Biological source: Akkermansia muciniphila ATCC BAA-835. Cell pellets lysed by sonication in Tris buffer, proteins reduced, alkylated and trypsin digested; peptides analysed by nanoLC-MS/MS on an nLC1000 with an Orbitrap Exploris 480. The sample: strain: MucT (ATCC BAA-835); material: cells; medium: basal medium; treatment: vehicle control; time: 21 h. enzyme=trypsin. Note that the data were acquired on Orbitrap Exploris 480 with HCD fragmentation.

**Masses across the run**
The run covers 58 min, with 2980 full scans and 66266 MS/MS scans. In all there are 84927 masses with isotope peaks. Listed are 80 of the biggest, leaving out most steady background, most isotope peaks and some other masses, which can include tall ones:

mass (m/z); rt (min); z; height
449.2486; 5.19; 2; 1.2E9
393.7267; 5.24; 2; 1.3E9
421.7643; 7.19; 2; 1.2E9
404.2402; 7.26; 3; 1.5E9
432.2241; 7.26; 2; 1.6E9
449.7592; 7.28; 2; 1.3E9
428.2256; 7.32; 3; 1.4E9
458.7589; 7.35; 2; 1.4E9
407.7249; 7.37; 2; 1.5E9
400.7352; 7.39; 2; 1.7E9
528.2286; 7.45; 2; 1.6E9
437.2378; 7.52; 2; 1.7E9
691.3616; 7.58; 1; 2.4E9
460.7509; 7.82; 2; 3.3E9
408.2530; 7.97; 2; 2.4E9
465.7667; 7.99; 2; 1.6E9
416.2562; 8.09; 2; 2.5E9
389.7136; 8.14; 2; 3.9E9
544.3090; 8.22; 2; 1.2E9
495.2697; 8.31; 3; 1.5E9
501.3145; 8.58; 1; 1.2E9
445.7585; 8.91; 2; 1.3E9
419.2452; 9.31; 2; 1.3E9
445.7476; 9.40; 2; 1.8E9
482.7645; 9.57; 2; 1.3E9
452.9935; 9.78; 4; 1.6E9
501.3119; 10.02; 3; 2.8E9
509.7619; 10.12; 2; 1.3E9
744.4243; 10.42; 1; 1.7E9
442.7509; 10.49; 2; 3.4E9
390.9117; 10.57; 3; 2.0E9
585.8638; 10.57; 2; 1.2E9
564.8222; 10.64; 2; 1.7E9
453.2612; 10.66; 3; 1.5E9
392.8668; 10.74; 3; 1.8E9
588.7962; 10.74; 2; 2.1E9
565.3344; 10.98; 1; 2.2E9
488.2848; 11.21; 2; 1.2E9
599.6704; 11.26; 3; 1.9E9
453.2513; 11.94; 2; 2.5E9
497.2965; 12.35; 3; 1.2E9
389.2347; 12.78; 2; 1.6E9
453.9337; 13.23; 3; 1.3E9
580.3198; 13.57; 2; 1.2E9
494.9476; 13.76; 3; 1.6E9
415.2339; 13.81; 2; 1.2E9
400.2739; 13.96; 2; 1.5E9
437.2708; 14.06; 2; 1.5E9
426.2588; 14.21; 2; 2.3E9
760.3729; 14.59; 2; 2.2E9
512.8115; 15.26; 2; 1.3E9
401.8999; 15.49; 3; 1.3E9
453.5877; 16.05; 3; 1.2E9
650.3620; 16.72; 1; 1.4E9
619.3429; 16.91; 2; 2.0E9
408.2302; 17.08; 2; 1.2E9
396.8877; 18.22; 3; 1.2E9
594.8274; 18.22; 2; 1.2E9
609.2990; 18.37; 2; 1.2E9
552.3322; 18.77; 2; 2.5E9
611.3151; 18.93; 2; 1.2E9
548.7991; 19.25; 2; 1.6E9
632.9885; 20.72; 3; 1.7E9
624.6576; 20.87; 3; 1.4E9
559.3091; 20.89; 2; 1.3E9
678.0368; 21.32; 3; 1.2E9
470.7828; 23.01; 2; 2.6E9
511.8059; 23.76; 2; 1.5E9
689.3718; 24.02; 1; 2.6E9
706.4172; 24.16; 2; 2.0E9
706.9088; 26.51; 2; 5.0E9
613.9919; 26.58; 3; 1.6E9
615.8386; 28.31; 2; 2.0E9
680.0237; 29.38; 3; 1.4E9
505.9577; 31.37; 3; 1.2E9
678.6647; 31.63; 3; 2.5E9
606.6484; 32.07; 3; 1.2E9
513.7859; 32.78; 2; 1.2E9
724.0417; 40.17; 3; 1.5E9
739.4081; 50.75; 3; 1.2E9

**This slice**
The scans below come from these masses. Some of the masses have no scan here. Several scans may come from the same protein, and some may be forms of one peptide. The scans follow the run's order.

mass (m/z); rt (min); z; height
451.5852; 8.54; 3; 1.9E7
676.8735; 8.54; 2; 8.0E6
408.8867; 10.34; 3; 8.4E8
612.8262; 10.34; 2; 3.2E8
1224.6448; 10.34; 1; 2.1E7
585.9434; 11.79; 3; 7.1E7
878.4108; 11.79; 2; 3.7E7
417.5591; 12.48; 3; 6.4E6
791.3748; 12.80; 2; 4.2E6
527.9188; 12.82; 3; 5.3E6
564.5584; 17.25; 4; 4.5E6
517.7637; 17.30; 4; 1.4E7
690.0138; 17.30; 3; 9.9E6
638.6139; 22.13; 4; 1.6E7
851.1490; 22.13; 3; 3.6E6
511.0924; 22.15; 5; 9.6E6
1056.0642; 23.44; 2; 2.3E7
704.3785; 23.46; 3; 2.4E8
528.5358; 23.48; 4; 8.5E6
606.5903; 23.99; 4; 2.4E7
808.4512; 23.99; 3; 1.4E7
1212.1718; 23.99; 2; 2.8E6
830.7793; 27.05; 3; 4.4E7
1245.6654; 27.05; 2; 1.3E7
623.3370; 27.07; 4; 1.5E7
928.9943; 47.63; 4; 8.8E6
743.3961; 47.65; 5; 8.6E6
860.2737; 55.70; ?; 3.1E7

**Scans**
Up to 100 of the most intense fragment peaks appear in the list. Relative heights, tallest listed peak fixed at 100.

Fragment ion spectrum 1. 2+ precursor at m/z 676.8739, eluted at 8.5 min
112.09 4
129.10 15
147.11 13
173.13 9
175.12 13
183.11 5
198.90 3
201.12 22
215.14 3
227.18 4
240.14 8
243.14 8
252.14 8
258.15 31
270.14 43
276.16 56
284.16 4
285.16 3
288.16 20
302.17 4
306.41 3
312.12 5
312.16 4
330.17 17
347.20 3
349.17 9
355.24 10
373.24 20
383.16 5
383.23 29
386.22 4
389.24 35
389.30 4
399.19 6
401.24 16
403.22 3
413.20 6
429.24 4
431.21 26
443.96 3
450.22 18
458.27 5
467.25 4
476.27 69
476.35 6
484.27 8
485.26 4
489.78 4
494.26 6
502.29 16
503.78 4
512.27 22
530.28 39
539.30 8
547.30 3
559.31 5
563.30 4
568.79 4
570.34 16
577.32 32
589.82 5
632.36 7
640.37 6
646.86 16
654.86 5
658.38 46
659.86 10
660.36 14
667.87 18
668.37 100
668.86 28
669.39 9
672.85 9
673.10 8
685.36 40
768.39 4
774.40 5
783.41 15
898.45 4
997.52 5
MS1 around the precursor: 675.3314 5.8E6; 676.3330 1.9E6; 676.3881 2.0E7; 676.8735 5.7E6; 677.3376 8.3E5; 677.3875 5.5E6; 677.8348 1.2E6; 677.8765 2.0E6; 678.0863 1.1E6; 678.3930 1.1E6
Potential peptides: {"KARVDDALHATR": "99%"}
Ion assignments: y1+ (175.12); y3+ (347.20); y4+ (484.27); y7+ (783.41); y8+ (898.45); y9+ (997.52); y10++ (577.32); b5+ (570.34); b6+ (685.36); b9++ (503.78); b10++ (539.30); b11++ (589.82); y10-NH3++ (568.79); b2-NH3+ (183.11); b10-H2O++ (530.28); precursor-H2O++ (667.87); precursor-NH3++ (668.37); imm. R-NH3 (112.09)

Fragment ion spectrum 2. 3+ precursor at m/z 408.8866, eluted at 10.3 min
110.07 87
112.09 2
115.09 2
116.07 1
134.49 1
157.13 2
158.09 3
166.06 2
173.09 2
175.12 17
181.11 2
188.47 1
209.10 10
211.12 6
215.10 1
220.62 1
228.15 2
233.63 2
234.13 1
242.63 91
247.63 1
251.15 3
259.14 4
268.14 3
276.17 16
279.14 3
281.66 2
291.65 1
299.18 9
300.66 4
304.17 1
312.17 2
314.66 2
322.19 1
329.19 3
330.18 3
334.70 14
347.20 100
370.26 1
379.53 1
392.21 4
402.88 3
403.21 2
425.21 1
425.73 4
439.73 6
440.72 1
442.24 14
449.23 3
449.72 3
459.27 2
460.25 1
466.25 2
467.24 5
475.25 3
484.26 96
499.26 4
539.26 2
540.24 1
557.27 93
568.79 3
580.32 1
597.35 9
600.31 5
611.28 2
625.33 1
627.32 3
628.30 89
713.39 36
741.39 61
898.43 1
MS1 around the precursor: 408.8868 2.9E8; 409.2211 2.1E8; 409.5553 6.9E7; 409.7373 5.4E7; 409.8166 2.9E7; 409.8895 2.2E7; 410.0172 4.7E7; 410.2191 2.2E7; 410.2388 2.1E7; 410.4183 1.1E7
Relative to scan 1, this peptide measures about 128.10 Da lighter. Recurring here: that scan's y1+, y3+ and y4+. Shifted by that mass, divided by the ion's charge: that scan's b5+ to 442.24 (b4+ here), b6+ to 557.27 (b5+ here), b9++ to 439.73 (b8++ here), b10++ to 475.25 (b9++ here).
Potential peptides: {"ARVDDALHATR": "99%"}
Ion assignments: y1+ (175.12); y2+ (276.17); y3+ (347.20); y4+ (484.26); y4++ (242.63); y5+ (597.35); y5++ (299.18); y6++ (334.70); y7++ (392.21); y8++ (449.72); y9++ (499.26); b2+ (228.15); b4+ (442.24); b5+ (557.27); b5++ (279.14); b6+ (628.30); b6++ (314.66); b7+ (741.39); b8++ (439.73); b9++ (475.25); y1-NH3+ (158.09); y2-NH3+ (259.14); y3-H2O+ (329.19); y3-NH3+ (330.18); y4-H2O+ (466.25); y4-NH3+ (467.24); y4-H2O++ (233.63); y5-NH3+ (580.32); y8-H2O++ (440.72); y10-NH3++ (568.79); b2-NH3+ (211.12); b4-NH3+ (425.21); b5-H2O+ (539.26); b5-NH3+ (540.24); b6-NH3+ (611.28); a6+ (600.31); a7+ (713.39); precursor-H2O+++ (402.88); precursor-NH3+++ (403.21); int AT (173.09); int HA-CO (181.11); int HA (209.10); int VD (215.10); int LH (251.15); int ALH (322.19); imm. H (110.07); imm. R-NH3 (112.09)

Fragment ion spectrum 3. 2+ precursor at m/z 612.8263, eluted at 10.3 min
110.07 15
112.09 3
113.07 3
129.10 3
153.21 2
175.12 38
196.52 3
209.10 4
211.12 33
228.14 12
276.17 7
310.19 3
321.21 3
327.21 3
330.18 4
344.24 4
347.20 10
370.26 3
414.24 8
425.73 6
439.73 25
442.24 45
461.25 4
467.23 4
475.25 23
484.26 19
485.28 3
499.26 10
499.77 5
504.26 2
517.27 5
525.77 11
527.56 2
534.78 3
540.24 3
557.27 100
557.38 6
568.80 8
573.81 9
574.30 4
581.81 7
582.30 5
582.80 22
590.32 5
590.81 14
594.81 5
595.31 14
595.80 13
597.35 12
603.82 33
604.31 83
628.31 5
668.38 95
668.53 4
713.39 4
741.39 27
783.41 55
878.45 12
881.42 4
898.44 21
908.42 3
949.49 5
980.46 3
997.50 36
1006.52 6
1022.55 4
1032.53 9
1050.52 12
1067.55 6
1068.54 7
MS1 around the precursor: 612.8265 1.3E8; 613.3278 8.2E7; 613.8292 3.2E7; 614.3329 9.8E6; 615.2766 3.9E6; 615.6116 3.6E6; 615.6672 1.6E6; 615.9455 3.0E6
Same neutral mass as scan 2, in a different charge state and at about the same time. Shared peaks include that scan's b8++, b9++, y1+, y2+, y3+, y4+, y5+ and y9++.
Potential peptides: {"ARVDDALHATR": "99%"}
Ion assignments: y1+ (175.12); y2+ (276.17); y3+ (347.20); y4+ (484.26); y5+ (597.35); y6+ (668.38); y7+ (783.41); y8+ (898.44); y9+ (997.50); y9++ (499.26); b2+ (228.14); b3+ (327.21); b4+ (442.24); b5+ (557.27); b6+ (628.31); b7+ (741.39); b8+ (878.45); b8++ (439.73); b9+ (949.49); b9++ (475.25); b10++ (525.77); y3-NH3+ (330.18); y4-NH3+ (467.23); y10-NH3++ (568.80); b2-NH3+ (211.12); b3-NH3+ (310.19); b5-NH3+ (540.24); b10-H2O+ (1032.53); a4+ (414.24); a7+ (713.39); precursor-H2O++ (603.82); precursor-NH3++ (604.31); int HA (209.10); imm. H (110.07); imm. R-NH3 (112.09)

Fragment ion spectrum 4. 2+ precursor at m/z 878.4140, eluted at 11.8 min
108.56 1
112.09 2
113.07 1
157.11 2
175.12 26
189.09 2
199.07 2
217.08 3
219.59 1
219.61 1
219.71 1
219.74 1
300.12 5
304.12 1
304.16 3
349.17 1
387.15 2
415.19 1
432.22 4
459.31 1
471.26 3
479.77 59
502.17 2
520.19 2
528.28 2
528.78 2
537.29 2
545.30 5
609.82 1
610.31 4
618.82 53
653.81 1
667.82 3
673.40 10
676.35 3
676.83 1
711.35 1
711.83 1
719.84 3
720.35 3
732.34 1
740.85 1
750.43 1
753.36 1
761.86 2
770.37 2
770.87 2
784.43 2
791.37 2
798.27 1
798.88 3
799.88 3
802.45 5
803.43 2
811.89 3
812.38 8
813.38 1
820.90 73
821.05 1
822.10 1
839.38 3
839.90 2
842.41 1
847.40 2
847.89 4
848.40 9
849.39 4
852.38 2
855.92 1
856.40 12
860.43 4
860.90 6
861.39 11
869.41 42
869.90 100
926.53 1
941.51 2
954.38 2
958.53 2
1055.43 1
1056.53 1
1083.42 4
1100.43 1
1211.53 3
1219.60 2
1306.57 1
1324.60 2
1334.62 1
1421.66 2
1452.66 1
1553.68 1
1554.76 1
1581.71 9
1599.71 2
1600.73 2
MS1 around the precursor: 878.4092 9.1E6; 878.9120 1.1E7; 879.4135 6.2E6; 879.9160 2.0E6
Potential peptides: {"DTTSDYDREKLQER": "99%"}
Ion assignments: y1+ (175.12); y2+ (304.16); y3+ (432.22); y4+ (545.30); y5+ (673.40); y6+ (802.45); y7+ (958.53); y7++ (479.77); y8++ (537.29); y9++ (618.82); y11++ (719.84); y12++ (770.37); y13++ (820.90); b2+ (217.08); b5+ (520.19); b7+ (798.27); b8+ (954.38); b9+ (1083.42); b10+ (1211.53); b11+ (1324.60); b12+ (1452.66); b13+ (1581.71); b13++ (791.37); y1-H2O+ (157.11); y3-NH3+ (415.19); y4-NH3+ (528.28); y6-H2O+ (784.43); y7-NH3+ (941.51); y7-NH3++ (471.26); y8-NH3+ (1056.53); y8-NH3++ (528.78); y9-NH3+ (1219.60); y9-H2O++ (609.82); y9-NH3++ (610.31); y10-NH3+ (1334.62); y10-NH3++ (667.82); y11-NH3+ (1421.66); y11-NH3++ (711.35); y12-NH3++ (761.86); y13-H2O++ (811.89); y13-NH3++ (812.38); b2-H2O+ (199.07); b3-H2O+ (300.12); b4-H2O+ (387.15); b5-H2O+ (502.17); b11-H2O+ (1306.57); b11-H2O++ (653.81); a2+ (189.09); a9+ (1055.43); precursor-H2O++ (869.41); precursor-NH3++ (869.90); imm. R-NH3 (112.09); y12++ isotope (770.87)

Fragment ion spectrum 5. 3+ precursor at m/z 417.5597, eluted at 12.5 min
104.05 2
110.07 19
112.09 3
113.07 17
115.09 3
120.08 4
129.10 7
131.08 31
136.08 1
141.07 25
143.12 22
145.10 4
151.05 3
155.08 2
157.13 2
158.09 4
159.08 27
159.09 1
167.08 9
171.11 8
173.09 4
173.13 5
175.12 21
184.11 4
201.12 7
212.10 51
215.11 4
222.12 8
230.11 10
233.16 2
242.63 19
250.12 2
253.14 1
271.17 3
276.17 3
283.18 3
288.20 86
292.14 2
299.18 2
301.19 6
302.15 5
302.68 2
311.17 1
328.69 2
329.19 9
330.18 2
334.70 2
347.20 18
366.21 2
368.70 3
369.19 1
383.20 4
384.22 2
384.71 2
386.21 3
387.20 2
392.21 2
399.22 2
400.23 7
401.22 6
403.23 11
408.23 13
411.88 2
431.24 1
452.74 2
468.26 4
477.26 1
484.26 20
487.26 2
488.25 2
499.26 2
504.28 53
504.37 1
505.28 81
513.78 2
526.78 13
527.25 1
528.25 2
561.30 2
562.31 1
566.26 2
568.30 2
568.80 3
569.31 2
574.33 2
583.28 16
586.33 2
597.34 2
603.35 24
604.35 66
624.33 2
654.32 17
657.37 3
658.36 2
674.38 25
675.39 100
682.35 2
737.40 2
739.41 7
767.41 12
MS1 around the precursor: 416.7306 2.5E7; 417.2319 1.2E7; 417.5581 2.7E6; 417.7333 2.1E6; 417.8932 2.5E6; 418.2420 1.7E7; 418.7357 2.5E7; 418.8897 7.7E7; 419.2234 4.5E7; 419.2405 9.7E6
Potential peptides: {"[Delta:H(2)C(2)]-ARVDDALHATR": "45%", "something else": "55%"}
Ion assignments: y1+ (175.12); y2+ (276.17); y3+ (347.20); y4+ (484.26); y4++ (242.63); y5+ (597.34); y5++ (299.18); y6++ (334.70); y7++ (392.21); y9++ (499.26); b4+ (468.26); b5+ (583.28); b5++ (292.14); b6+ (654.32); b7+ (767.41); b8++ (452.74); b9++ (488.25); y1-NH3+ (158.09); y3-H2O+ (329.19); y7-H2O++ (383.20); y10-H2O++ (568.30); y10-NH3++ (568.80); b5-NH3+ (566.26); a7+ (739.41); precursor-NH3+++ (411.88); imm. H (110.07); imm. R-NH3 (112.09)

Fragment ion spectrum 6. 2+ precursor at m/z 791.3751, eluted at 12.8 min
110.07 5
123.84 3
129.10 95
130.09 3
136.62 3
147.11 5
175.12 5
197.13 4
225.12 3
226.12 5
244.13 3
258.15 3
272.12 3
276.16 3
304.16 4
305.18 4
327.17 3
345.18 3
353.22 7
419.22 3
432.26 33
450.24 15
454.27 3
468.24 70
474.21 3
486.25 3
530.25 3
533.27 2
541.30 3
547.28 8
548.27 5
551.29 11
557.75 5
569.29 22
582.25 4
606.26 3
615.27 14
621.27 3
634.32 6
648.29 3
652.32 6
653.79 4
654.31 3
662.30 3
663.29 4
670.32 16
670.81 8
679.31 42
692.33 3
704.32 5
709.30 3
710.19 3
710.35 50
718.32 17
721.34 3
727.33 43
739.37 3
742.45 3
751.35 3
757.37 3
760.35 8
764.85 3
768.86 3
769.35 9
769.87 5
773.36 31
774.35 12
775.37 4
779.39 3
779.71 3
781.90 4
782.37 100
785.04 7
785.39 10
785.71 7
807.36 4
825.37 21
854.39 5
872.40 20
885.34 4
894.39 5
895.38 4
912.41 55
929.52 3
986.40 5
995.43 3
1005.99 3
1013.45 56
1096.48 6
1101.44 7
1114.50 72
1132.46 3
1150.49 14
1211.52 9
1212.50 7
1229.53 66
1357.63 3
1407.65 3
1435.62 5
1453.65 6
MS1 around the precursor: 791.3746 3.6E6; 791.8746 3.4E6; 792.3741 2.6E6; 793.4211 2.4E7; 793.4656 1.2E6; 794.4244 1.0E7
Potential peptides: {"[Gln->pyro-Glu]-QIKDTTSDYDREK": "99%"}
Ion assignments: y1+ (147.11); y2+ (276.16); y3+ (432.26); y4+ (547.28); y5+ (710.35); y6+ (825.37); y7+ (912.41); y8+ (1013.45); y9+ (1114.50); y9++ (557.75); y10+ (1229.53); y10++ (615.27); y11+ (1357.63); y11++ (679.31); b2+ (225.12); b3+ (353.22); b4+ (468.24); b5+ (569.29); b7+ (757.37); b8+ (872.40); b10+ (1150.49); b11++ (653.79); b12+ (1435.62); b12++ (718.32); y1-H2O+ (129.10); y1-NH3+ (130.09); y2-H2O+ (258.15); y4-NH3+ (530.25); y5-H2O+ (692.33); y6-H2O+ (807.36); y7-H2O+ (894.39); y7-NH3+ (895.38); y8-H2O+ (995.43); y9-H2O+ (1096.48); y10-H2O+ (1211.52); y10-NH3+ (1212.50); y10-H2O++ (606.26); y11-NH3++ (670.81); b4-H2O+ (450.24); b5-H2O+ (551.29); b6-H2O+ (652.32); b6-NH3++ (327.17); b7-H2O+ (739.37); b8-H2O+ (854.39); b12-H2O++ (709.30); a2+ (197.13); a5+ (541.30); precursor-H2O++ (782.37); int KD (244.13); int KDT (345.18)

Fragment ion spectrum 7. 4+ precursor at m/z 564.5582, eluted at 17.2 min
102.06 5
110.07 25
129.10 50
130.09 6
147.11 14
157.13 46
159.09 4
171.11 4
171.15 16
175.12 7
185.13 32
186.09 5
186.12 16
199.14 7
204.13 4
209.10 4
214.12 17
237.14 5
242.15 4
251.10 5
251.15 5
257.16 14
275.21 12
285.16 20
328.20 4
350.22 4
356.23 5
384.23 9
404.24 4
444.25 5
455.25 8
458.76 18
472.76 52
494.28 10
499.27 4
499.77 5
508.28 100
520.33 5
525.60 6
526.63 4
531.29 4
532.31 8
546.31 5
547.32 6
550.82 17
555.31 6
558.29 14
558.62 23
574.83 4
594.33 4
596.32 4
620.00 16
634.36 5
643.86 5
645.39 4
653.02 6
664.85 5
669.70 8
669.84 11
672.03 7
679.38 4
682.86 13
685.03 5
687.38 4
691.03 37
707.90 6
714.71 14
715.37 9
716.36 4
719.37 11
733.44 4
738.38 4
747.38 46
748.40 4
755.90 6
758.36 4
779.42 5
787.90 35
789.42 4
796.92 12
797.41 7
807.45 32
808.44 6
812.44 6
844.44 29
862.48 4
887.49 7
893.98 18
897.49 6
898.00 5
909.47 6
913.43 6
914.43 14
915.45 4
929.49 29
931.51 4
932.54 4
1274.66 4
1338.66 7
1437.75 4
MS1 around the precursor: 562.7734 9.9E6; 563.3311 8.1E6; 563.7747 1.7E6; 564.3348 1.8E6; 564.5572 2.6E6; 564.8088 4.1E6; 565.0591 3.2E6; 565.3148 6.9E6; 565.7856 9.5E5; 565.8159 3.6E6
Potential peptides: {"LAGGVAVIHVGAATETEM[Oxidation]KEKK": "99%"}
Ion assignments: y1+ (147.11); y2+ (275.21); y5+ (679.38); y7+ (909.47); y7++ (455.25); y12+ (1338.66); y12++ (669.84); y13+ (1437.75); y13++ (719.37); y14++ (787.90); y14+++ (525.60); y15++ (844.44); y16++ (893.98); y16+++ (596.32); y17++ (929.49); y17+++ (620.00); y18+++ (653.02); y19+++ (672.03); y20+++ (691.03); y21+++ (714.71); b2+ (185.13); b3+ (242.15); y1-H2O+ (129.10); y1-NH3+ (130.09); y12-CH4SO+ (1274.66); y14-CH4SO++ (755.90); y15-CH4SO++ (812.44); y17-CH4SO++ (897.49); a2+ (157.13); int AGG (186.09); int GGV (214.12); int AGGV (285.16); int VIH (350.22); imm. E (102.06); imm. H (110.07)

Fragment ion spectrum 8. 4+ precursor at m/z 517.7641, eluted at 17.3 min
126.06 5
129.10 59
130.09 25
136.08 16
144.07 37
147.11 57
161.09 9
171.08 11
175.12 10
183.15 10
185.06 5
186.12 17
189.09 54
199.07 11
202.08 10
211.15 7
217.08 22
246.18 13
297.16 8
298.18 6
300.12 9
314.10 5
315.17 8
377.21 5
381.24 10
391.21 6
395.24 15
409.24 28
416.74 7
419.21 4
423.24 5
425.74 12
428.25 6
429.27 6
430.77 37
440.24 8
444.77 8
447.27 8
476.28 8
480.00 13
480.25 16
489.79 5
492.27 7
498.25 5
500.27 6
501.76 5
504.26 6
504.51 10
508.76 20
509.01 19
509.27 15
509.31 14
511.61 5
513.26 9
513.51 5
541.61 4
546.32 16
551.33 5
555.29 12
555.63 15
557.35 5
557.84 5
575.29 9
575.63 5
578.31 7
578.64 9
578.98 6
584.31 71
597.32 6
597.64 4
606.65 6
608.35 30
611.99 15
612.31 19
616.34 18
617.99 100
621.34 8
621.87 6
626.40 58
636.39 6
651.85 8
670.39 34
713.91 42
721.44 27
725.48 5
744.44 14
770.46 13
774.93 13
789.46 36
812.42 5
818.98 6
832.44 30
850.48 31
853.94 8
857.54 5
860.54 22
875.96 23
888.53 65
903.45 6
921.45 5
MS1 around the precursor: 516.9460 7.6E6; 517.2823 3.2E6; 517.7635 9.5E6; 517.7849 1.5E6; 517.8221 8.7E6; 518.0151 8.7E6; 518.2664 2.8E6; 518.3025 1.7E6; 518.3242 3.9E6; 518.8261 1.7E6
Compared with scan 4, this peptide measures about 312.21 Da heavier. The peaks in common include that scan's b2+. Shifted by that mass, divided by the ion's charge: that scan's y3+ to 744.44 (y6+ here), y9++ to 774.93 (y12++ here), y11++ to 875.96 (y14++ here).
Potential peptides: {"DTTSDYDREKLQERLAK": "99%"}
Ion assignments: y1+ (147.11); y6+ (744.44); y7++ (429.27); y12++ (774.93); y13++ (832.44); y13+++ (555.29); y14++ (875.96); y14+++ (584.31); y15+++ (617.99); b2+ (217.08); y1-H2O+ (129.10); y1-NH3+ (130.09); b2-H2O+ (199.07); b3-H2O+ (300.12); a2+ (189.09); precursor-H2O++++ (513.26); imm. Y (136.08); precursor-H2O++++ isotope (513.51); y13+++ isotope (555.63)
Probable co-eluting peptide: RKLLDYVK/2 at m/z 517.82, with y2+ (246.18); y3+ (409.24); b5+ (626.40); b6+ (789.46); b7+ (888.53)

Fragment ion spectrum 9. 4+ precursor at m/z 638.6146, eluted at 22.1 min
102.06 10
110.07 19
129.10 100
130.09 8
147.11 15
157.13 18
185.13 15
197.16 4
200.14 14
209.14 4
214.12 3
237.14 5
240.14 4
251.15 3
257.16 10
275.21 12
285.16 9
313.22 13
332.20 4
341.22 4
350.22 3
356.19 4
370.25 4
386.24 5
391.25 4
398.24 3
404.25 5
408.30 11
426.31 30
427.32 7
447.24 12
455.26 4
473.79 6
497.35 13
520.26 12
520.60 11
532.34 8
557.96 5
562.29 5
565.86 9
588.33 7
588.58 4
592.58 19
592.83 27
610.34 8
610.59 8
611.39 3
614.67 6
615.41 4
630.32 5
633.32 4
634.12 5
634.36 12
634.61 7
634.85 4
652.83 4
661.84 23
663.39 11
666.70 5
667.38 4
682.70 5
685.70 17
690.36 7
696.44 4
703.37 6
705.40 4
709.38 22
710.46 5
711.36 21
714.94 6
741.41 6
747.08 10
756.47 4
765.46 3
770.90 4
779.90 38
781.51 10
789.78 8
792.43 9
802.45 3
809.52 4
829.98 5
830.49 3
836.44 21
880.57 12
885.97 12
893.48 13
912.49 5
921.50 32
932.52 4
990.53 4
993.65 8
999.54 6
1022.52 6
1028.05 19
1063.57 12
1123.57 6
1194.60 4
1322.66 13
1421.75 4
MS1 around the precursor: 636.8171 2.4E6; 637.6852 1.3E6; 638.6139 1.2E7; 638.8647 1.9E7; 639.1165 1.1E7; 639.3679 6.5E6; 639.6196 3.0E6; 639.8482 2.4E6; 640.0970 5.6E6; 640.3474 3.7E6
Compared with scan 7, the neutral mass is about 296.23 Da heavier. The peaks in common include scan 7's b2+, y1+ and y2+. Moved by the same mass, divided by the ion's charge: that scan's y20+++ to 789.78 (y23+++ here).
Potential peptides: {"LAKLAGGVAVIHVGAATETEMKEKK": "99%"}
Ion assignments: y1+ (147.11); y2+ (275.21); y3+ (404.25); y4+ (532.34); y5+ (663.39); y5++ (332.20); y6+ (792.43); y7+ (893.48); y7++ (447.24); y8+ (1022.52); y9+ (1123.57); y9++ (562.29); y10+ (1194.60); y11++ (633.32); y12+ (1322.66); y12++ (661.84); y13+ (1421.75); y13++ (711.36); y14++ (779.90); y15++ (836.44); y15+++ (557.96); y16++ (885.97); y17++ (921.50); y17+++ (614.67); y19++ (999.54); y19+++ (666.70); y20++ (1028.05); y20+++ (685.70); y21++ (1063.57); y21+++ (709.38); y22+++ (747.08); y23+++ (789.78); y23++++ (592.58); y24++++ (610.34); b2+ (185.13); b3+ (313.22); b4+ (426.31); b5+ (497.35); b7+ (611.39); b8+ (710.46); b9++ (391.25); b10+ (880.57); b11+ (993.65); b12++ (565.86); b16++ (714.94); b17++ (765.46); b18++ (829.98); b24+++ (802.45); y1-H2O+ (129.10); y1-NH3+ (130.09); y3-H2O+ (386.24); y12-H2O++ (652.83); y14-H2O++ (770.90); y17-H2O++ (912.49); y19-H2O++ (990.53); b4-H2O+ (408.30); b17-H2O++ (756.47); a2+ (157.13); precursor-H2O++++ (634.12); precursor-NH3++++ (634.36); int AK (200.14); int HV-CO (209.14); int GGV (214.12); int HV (237.14); int IH (251.15); int AGGV (285.16); int VIH (350.22); imm. E (102.06); imm. H (110.07); y23++++ isotope (592.83); y24++++ isotope (610.59); precursor-NH3++++ isotope (634.61)

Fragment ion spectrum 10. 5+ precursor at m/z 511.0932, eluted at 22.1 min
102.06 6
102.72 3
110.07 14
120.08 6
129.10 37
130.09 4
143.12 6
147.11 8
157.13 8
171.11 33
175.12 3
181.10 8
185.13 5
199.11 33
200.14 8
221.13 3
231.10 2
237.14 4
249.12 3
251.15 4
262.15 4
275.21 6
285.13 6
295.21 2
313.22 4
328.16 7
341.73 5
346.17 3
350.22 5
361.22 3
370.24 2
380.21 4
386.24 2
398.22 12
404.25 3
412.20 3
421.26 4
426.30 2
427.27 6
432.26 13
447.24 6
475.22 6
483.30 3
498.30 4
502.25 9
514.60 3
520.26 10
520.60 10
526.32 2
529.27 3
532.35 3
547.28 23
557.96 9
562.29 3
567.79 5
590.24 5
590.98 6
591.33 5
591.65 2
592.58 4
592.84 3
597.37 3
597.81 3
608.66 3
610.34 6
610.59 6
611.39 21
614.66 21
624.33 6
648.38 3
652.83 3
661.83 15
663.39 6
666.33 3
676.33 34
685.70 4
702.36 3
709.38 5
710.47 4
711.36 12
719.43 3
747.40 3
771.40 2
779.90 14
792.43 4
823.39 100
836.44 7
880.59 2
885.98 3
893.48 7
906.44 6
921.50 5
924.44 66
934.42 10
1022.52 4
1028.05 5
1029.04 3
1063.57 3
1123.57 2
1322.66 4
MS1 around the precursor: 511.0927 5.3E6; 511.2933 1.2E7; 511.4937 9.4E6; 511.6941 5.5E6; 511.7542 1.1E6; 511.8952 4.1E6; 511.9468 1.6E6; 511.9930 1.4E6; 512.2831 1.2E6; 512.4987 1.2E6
Same neutral mass as scan 9, in a different charge state and at about the same time. The peaks in common include scan 9's y15+++, y16++, y17++, y17+++, y20++, y20+++, y21++ and y21+++.
Potential peptides: {"LAKLAGGVAVIHVGAATETEMKEKK": "99%"}
Ion assignments: y1+ (147.11); y2+ (275.21); y3+ (404.25); y4+ (532.35); y5+ (663.39); y6+ (792.43); y7+ (893.48); y7++ (447.24); y8+ (1022.52); y9+ (1123.57); y9++ (562.29); y10++ (597.81); y12+ (1322.66); y12++ (661.83); y13++ (711.36); y14++ (779.90); y15++ (836.44); y15+++ (557.96); y16++ (885.98); y16+++ (590.98); y17++ (921.50); y17+++ (614.66); y20++ (1028.05); y20+++ (685.70); y21++ (1063.57); y21+++ (709.38); b2+ (185.13); b3+ (313.22); b4+ (426.30); b7+ (611.39); b8+ (710.47); y1-H2O+ (129.10); y1-NH3+ (130.09); y3-H2O+ (386.24); y12-H2O++ (652.83); y13-H2O++ (702.36); b3-H2O+ (295.21); a2+ (157.13); int VIH (350.22); int KLAG (370.24); int AVIH (421.26); imm. E (102.06); imm. H (110.07)

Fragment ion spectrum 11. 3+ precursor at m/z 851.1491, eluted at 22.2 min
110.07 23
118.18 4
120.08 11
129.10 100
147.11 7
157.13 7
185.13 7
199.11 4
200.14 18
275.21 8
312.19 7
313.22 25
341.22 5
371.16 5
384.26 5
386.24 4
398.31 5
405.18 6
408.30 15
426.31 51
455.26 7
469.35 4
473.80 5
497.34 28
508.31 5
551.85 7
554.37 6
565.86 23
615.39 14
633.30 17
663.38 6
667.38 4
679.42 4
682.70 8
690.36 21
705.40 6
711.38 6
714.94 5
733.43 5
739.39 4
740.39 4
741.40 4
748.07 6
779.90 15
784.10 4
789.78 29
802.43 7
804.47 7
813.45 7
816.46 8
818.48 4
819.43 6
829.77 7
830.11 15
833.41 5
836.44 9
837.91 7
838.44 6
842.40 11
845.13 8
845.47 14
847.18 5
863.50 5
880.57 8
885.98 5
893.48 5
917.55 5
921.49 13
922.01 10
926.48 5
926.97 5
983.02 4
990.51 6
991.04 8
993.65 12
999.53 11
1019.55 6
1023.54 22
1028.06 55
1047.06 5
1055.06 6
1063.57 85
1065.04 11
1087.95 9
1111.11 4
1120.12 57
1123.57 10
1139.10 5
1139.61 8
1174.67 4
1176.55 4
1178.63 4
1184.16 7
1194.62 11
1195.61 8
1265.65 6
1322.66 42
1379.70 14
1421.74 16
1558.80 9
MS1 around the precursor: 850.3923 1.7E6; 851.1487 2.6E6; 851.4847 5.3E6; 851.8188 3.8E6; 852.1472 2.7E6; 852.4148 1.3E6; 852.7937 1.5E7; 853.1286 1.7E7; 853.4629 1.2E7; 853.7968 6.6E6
Same neutral mass as scan 9, in a different charge state and at about the same time. Recurring here: that scan's y14++, y15++, y16++, y17++, y19++, y20++, y21++ and y23+++.
Potential peptides: {"LAKLAGGVAVIHVGAATETEMKEKK": "99%"}
Ion assignments: y1+ (147.11); y2+ (275.21); y5+ (663.38); y7+ (893.48); y9+ (1123.57); y10+ (1194.62); y11+ (1265.65); y12+ (1322.66); y13+ (1421.74); y14+ (1558.80); y14++ (779.90); y15++ (836.44); y16++ (885.98); y17++ (921.49); y19++ (999.53); y20++ (1028.06); y21++ (1063.57); y22++ (1120.12); y23++ (1184.16); y23+++ (789.78); b2+ (185.13); b3+ (313.22); b4+ (426.31); b5+ (497.34); b6+ (554.37); b10+ (880.57); b11+ (993.65); b12++ (565.86); b13++ (615.39); b15++ (679.42); b16++ (714.94); y1-H2O+ (129.10); y3-H2O+ (386.24); y19-NH3++ (991.04); y20-NH3++ (1019.55); y21-NH3++ (1055.06); y22-H2O++ (1111.11); b4-H2O+ (408.30); a2+ (157.13); a4+ (398.31); a5+ (469.35); precursor-H2O+++ (845.13); precursor-NH3+++ (845.47); int AK (200.14); int AKLA (384.26); imm. H (110.07)

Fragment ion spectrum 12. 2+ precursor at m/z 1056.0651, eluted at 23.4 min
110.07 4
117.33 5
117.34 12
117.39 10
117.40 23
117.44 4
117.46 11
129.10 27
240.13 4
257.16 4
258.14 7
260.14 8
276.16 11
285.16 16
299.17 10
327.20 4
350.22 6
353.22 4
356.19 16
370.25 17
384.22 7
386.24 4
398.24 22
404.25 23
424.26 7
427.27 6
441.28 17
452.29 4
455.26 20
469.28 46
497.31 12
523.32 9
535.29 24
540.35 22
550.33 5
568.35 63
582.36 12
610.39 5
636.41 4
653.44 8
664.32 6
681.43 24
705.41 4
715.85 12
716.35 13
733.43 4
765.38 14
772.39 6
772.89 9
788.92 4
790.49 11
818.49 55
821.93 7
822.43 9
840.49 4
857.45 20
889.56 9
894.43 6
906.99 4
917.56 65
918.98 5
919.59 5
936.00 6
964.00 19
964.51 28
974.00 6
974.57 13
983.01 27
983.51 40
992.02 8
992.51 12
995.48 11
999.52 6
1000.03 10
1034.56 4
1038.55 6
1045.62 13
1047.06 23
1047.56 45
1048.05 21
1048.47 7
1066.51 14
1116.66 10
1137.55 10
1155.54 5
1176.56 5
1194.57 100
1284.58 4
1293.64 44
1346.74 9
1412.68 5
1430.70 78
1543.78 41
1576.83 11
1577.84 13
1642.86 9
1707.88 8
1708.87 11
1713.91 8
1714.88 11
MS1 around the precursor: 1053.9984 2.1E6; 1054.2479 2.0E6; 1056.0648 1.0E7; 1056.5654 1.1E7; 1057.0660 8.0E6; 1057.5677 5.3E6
Against scan 7, this peptide measures about 144.09 Da lighter. Shifted by that mass, divided by the ion's charge: that scan's y5+ to 535.29 (y4+ here), y7+ to 765.38 (y6+ here), y12+ to 1194.57 (y11+ here), y13+ to 1293.64 (y12+ here), y14++ to 715.85 (y13++ here).
Potential peptides: {"LAGGVAVIHVGAATETEMKEK": "99%"}
Ion assignments: y2+ (276.16); y3+ (404.25); y4+ (535.29); y6+ (765.38); y7+ (894.43); y8+ (995.48); y9+ (1066.51); y10+ (1137.55); y11+ (1194.57); y12+ (1293.64); y13+ (1430.70); y13++ (715.85); y14+ (1543.78); y14++ (772.39); y15+ (1642.86); y15++ (821.93); y16+ (1713.91); y16++ (857.45); y17++ (906.99); y19++ (964.00); y20++ (999.52); b4+ (299.17); b5+ (398.24); b6+ (469.28); b7+ (568.35); b8+ (681.43); b9+ (818.49); b10+ (917.56); b11+ (974.57); b12+ (1045.62); b13+ (1116.66); b15+ (1346.74); b17+ (1576.83); b17++ (788.92); b18+ (1707.88); b20++ (983.01); y1-H2O+ (129.10); y2-H2O+ (258.14); y3-H2O+ (386.24); y11-H2O+ (1176.56); y13-H2O+ (1412.68); b7-H2O+ (550.33); b20-H2O++ (974.00); a5+ (370.25); a6+ (441.28); a7+ (540.35); a8+ (653.44); a9+ (790.49); a10+ (889.56); precursor-H2O++ (1047.06); precursor-NH3++ (1047.56); int MK (260.14); int AGGV (285.16); int GVAV (327.20); int VIH (350.22); imm. H (110.07); y13++ isotope (716.35); y14++ isotope (772.89); y15++ isotope (822.43); y19++ isotope (964.51); b20++ isotope (983.51); y20++ isotope (1000.03); b17+ isotope (1577.84); b18+ isotope (1708.87)

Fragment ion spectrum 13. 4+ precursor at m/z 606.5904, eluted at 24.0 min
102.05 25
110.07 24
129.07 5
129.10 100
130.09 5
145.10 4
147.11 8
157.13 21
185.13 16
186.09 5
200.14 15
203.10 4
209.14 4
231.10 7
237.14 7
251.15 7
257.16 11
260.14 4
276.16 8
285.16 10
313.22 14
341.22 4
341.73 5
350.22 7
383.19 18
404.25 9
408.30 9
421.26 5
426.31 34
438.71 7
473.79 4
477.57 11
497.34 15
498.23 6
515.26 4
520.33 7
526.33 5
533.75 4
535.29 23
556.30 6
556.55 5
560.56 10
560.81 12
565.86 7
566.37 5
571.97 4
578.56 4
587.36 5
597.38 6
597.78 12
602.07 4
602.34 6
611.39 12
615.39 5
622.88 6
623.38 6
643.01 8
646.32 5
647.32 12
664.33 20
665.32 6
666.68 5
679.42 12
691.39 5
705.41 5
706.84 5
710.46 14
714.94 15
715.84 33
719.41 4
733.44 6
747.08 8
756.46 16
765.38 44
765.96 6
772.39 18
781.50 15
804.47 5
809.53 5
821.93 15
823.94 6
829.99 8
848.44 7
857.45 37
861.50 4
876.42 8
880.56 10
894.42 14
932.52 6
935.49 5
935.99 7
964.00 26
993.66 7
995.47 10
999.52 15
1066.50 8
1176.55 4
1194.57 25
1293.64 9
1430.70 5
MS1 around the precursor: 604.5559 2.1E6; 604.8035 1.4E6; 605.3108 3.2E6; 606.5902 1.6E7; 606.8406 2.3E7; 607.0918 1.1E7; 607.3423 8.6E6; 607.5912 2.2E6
Relative to scan 11, this peptide measures about 128.09 Da lighter. The peaks in common include scan 11's b5+, b10+, b11+, b12++, b13++, b15++, b16++ and y1+. Shifted by that mass: scan 11's y5+ to 535.29 (y4+ here), y7+ to 765.38 (y6+ here), y9+ to 995.47 (y8+ here), y10+ to 1066.50 (y9+ here), y12+ to 1194.57 (y11+ here).
Potential peptides: {"LAKLAGGVAVIHVGAATETEMKEK": "99%"}
Ion assignments: y1+ (147.11); y2+ (276.16); y3+ (404.25); y4+ (535.29); y5+ (664.33); y6+ (765.38); y6++ (383.19); y7+ (894.42); y8+ (995.47); y9+ (1066.50); y11+ (1194.57); y11++ (597.78); y12+ (1293.64); y12++ (647.32); y13+ (1430.70); y13+++ (477.57); y14++ (772.39); y14+++ (515.26); y15++ (821.93); y16++ (857.45); y16+++ (571.97); y18++ (935.49); y19++ (964.00); y19+++ (643.01); y20++ (999.52); y20+++ (666.68); y22+++ (747.08); y22++++ (560.56); b2+ (185.13); b3+ (313.22); b4+ (426.31); b5+ (497.34); b7+ (611.39); b8+ (710.46); b9+ (781.50); b10+ (880.56); b11+ (993.66); b12++ (565.86); b13++ (615.39); b15++ (679.42); b16++ (714.94); b18++ (829.99); y1-H2O+ (129.10); y1-NH3+ (130.09); y5-H2O+ (646.32); y7-H2O+ (876.42); y7-H2O++ (438.71); y11-H2O+ (1176.55); y13-H2O++ (706.84); y16-H2O++ (848.44); b4-H2O+ (408.30); b17-H2O++ (756.46); a2+ (157.13); precursor-NH3++++ (602.34); int AG (129.07); int AGG (186.09); int AK (200.14); int TE-CO (203.10); int HV-CO (209.14); int TE (231.10); int HV (237.14); int IH (251.15); int MK (260.14); int AGGV (285.16); int VIH (350.22); int AVIH (421.26); imm. E (102.05); imm. H (110.07); y22++++ isotope (560.81); y18++ isotope (935.99)

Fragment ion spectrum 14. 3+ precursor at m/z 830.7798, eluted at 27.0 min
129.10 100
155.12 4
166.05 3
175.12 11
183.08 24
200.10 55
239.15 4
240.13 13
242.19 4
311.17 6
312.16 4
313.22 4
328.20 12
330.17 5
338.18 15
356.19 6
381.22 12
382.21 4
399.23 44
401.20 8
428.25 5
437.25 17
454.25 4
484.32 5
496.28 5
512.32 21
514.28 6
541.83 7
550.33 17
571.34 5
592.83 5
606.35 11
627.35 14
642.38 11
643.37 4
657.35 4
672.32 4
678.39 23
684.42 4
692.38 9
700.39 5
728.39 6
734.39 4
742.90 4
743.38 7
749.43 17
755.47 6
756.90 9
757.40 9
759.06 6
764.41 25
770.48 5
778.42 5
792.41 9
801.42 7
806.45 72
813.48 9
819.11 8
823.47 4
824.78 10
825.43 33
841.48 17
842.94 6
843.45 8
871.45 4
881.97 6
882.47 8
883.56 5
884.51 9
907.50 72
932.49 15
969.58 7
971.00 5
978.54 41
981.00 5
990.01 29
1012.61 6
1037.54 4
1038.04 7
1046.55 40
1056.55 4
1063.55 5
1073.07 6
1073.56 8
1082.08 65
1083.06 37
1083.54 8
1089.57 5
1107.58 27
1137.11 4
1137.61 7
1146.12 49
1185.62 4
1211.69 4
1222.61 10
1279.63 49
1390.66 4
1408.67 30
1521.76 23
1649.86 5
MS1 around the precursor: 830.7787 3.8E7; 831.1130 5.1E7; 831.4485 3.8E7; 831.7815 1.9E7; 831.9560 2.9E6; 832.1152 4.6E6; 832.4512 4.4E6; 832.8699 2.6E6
Potential peptides: {"AQKAIDTLKLEGDEATGAQIVYR": "99%"}
Ion assignments: y1+ (175.12); y2+ (338.18); y3+ (437.25); y4+ (550.33); y5+ (678.39); y6+ (749.43); y7+ (806.45); y8+ (907.50); y8++ (454.25); y9+ (978.54); y10+ (1107.58); y11+ (1222.61); y12+ (1279.63); y13+ (1408.67); y14+ (1521.76); y15+ (1649.86); y15++ (825.43); y16++ (881.97); y17++ (932.49); y18++ (990.01); y19++ (1046.55); y20++ (1082.08); y21++ (1146.12); y21+++ (764.41); b2+ (200.10); b3+ (328.20); b4+ (399.23); b5+ (512.32); b6+ (627.35); b7+ (728.39); b8+ (841.48); b9+ (969.58); b10++ (541.83); b11+ (1211.69); b11++ (606.35); b13++ (692.38); b14++ (756.90); b15++ (792.41); b16++ (842.94); b17++ (871.45); b19++ (971.00); y10-H2O+ (1089.57); y13-H2O+ (1390.66); y18-H2O++ (981.00); y19-H2O++ (1037.54); y19-NH3++ (1038.04); y20-H2O++ (1073.07); y20-NH3++ (1073.56); y21-H2O++ (1137.11); y21-NH3++ (1137.61); b2-NH3+ (183.08); b3-NH3+ (311.17); b4-H2O+ (381.22); b4-NH3+ (382.21); b8-H2O+ (823.47); a5+ (484.32); a7+ (700.39); precursor-H2O+++ (824.78); int LK (242.19); int IDT-H2O (312.16); int KAI (313.22); int IDT (330.17); int AIDT (401.20); int KAID (428.25); b14++ isotope (757.40); b16++ isotope (843.45); y16++ isotope (882.47)

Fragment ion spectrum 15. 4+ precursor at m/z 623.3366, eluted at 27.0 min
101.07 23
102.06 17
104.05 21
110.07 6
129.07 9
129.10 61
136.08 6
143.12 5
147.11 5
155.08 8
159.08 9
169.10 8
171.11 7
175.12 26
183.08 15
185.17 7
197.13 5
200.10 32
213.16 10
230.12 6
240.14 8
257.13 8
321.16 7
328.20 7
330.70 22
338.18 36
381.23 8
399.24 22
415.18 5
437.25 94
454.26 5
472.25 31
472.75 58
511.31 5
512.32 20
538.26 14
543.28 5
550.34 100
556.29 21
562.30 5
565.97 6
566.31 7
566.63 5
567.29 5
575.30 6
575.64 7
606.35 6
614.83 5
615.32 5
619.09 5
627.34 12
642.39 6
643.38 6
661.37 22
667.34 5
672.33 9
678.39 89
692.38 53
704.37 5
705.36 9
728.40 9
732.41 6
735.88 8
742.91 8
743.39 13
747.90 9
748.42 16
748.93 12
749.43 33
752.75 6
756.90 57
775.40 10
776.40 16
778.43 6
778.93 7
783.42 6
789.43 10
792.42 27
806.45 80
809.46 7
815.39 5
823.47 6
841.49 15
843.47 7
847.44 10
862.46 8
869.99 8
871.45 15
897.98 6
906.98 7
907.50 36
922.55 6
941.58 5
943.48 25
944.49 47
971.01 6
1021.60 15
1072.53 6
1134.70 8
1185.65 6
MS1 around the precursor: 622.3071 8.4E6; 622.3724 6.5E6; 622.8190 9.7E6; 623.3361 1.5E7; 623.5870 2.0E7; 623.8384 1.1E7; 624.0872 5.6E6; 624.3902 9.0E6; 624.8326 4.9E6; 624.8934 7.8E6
The same neutral mass as scan 14, in a different charge state and at about the same time. Recurring here: that scan's y2+, y3+, y4+, y5+, y6+, y7+, y8+ and y8++.
Potential peptides: {"AQKAIDTLKLEGDEATGAQIVYR": "99%"}
Ion assignments: y1+ (175.12); y2+ (338.18); y3+ (437.25); y4+ (550.34); y5+ (678.39); y6+ (749.43); y7+ (806.45); y8+ (907.50); y8++ (454.26); b2+ (200.10); b3+ (328.20); b4+ (399.24); b5+ (512.32); b6+ (627.34); b8+ (841.49); b11++ (606.35); b13++ (692.38); b14++ (756.90); b15++ (792.42); b16+++ (562.30); b17++ (871.45); y2-NH3+ (321.16); y5-NH3+ (661.37); y6-NH3+ (732.41); y7-NH3+ (789.43); b2-NH3+ (183.08); b4-H2O+ (381.23); b8-H2O+ (823.47); b14-H2O++ (747.90); int GA (129.07); int TG (159.08); int IV-CO (185.17); int IV (213.16); int ATG (230.12); int LEGD (415.18); imm. Q (101.07); imm. E (102.06); imm. Y (136.08)

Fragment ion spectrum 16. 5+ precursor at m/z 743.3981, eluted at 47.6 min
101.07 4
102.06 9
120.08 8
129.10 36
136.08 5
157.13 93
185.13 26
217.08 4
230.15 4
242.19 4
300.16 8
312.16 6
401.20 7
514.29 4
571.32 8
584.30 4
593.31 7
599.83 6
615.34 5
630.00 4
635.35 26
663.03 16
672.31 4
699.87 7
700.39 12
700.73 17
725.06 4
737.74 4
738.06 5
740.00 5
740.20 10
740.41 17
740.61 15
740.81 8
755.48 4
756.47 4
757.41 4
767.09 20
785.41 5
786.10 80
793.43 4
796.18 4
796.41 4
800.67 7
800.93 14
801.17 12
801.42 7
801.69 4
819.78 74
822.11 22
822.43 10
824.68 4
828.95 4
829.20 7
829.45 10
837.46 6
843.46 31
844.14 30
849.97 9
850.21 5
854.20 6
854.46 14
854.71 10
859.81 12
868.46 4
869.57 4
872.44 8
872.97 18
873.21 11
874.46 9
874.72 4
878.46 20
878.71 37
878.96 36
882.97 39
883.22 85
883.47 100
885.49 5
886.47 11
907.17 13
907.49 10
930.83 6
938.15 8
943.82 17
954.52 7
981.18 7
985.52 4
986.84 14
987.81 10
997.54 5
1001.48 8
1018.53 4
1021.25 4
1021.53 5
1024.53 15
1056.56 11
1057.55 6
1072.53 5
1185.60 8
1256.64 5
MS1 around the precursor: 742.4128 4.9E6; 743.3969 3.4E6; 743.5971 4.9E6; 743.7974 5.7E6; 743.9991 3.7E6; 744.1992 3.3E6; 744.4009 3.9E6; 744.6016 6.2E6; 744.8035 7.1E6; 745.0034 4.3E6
Potential peptides: {"AIDTLKLEGDEATGAQIVYRAVEAPLRQLACNAGR": "99%"}
Ion assignments: y11++ (599.83); y12++ (635.35); y13++ (699.87); y17+++ (630.00); y18+++ (663.03); y19+++ (700.73); y21+++ (767.09); y22+++ (786.10); y23+++ (819.78); y24+++ (843.46); y25+++ (886.47); y27+++ (943.82); y28+++ (986.84); y29+++ (1024.53); b2+ (185.13); b3+ (300.16); b4+ (401.20); b5+ (514.29); b10+ (1056.56); b11+ (1185.60); b11++ (593.31); b12+ (1256.64); y16-NH3++ (854.46); y18-NH3++ (985.52); b11-H2O++ (584.30); a2+ (157.13); precursor-NH3^5 (740.00); int DT (217.08); int LK (242.19); imm. Q (101.07); imm. E (102.06); imm. Y (136.08)

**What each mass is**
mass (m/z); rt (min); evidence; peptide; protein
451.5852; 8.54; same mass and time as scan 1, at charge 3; KARVDDALHATR; groEL
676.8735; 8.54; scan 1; KARVDDALHATR; groEL
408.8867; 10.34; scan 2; ARVDDALHATR; groEL
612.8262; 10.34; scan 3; ARVDDALHATR; groEL
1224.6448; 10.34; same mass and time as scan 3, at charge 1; ARVDDALHATR; groEL
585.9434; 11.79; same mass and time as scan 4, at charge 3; DTTSDYDREKLQER; groEL
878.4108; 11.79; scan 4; DTTSDYDREKLQER; groEL
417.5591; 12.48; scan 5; [Delta:H(2)C(2)]-ARVDDALHATR (only a guess); groEL, if the peptide is right
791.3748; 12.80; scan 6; [Gln->pyro-Glu]-QIKDTTSDYDREK; groEL
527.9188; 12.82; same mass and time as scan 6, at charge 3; [Gln->pyro-Glu]-QIKDTTSDYDREK; groEL
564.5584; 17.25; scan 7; LAGGVAVIHVGAATETEM[Oxidation]KEKK; groEL
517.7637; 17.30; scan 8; DTTSDYDREKLQERLAK; groEL
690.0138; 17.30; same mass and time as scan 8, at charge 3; DTTSDYDREKLQERLAK; groEL
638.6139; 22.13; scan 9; LAKLAGGVAVIHVGAATETEMKEKK; groEL
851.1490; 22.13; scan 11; LAKLAGGVAVIHVGAATETEMKEKK; groEL
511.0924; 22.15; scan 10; LAKLAGGVAVIHVGAATETEMKEKK; groEL
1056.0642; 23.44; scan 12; LAGGVAVIHVGAATETEMKEK; groEL
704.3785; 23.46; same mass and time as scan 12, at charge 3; LAGGVAVIHVGAATETEMKEK; groEL
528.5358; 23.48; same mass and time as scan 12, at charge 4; LAGGVAVIHVGAATETEMKEK; groEL
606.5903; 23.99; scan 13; LAKLAGGVAVIHVGAATETEMKEK; groEL
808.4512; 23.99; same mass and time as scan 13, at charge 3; LAKLAGGVAVIHVGAATETEMKEK; groEL
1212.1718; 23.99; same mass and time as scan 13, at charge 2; LAKLAGGVAVIHVGAATETEMKEK; groEL
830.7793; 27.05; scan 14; AQKAIDTLKLEGDEATGAQIVYR; groEL
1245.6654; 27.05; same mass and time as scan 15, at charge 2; AQKAIDTLKLEGDEATGAQIVYR; groEL
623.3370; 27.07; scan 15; AQKAIDTLKLEGDEATGAQIVYR; groEL
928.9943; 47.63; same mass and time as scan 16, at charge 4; AIDTLKLEGDEATGAQIVYRAVEAPLRQLACNAGR; groEL
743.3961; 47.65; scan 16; AIDTLKLEGDEATGAQIVYRAVEAPLRQLACNAGR; groEL
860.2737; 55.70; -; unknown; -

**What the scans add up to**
- Scans 1, 2, 3, 4, 6, 7, 8, 9, 10, 11, 12, 13, 14, 15 and 16: 11 peptides of Chaperonin GroEL (groEL, B2UKV8). These scans cover residues 351-403 and 421-458 of its 550 residues. Scan 5 may belong here too.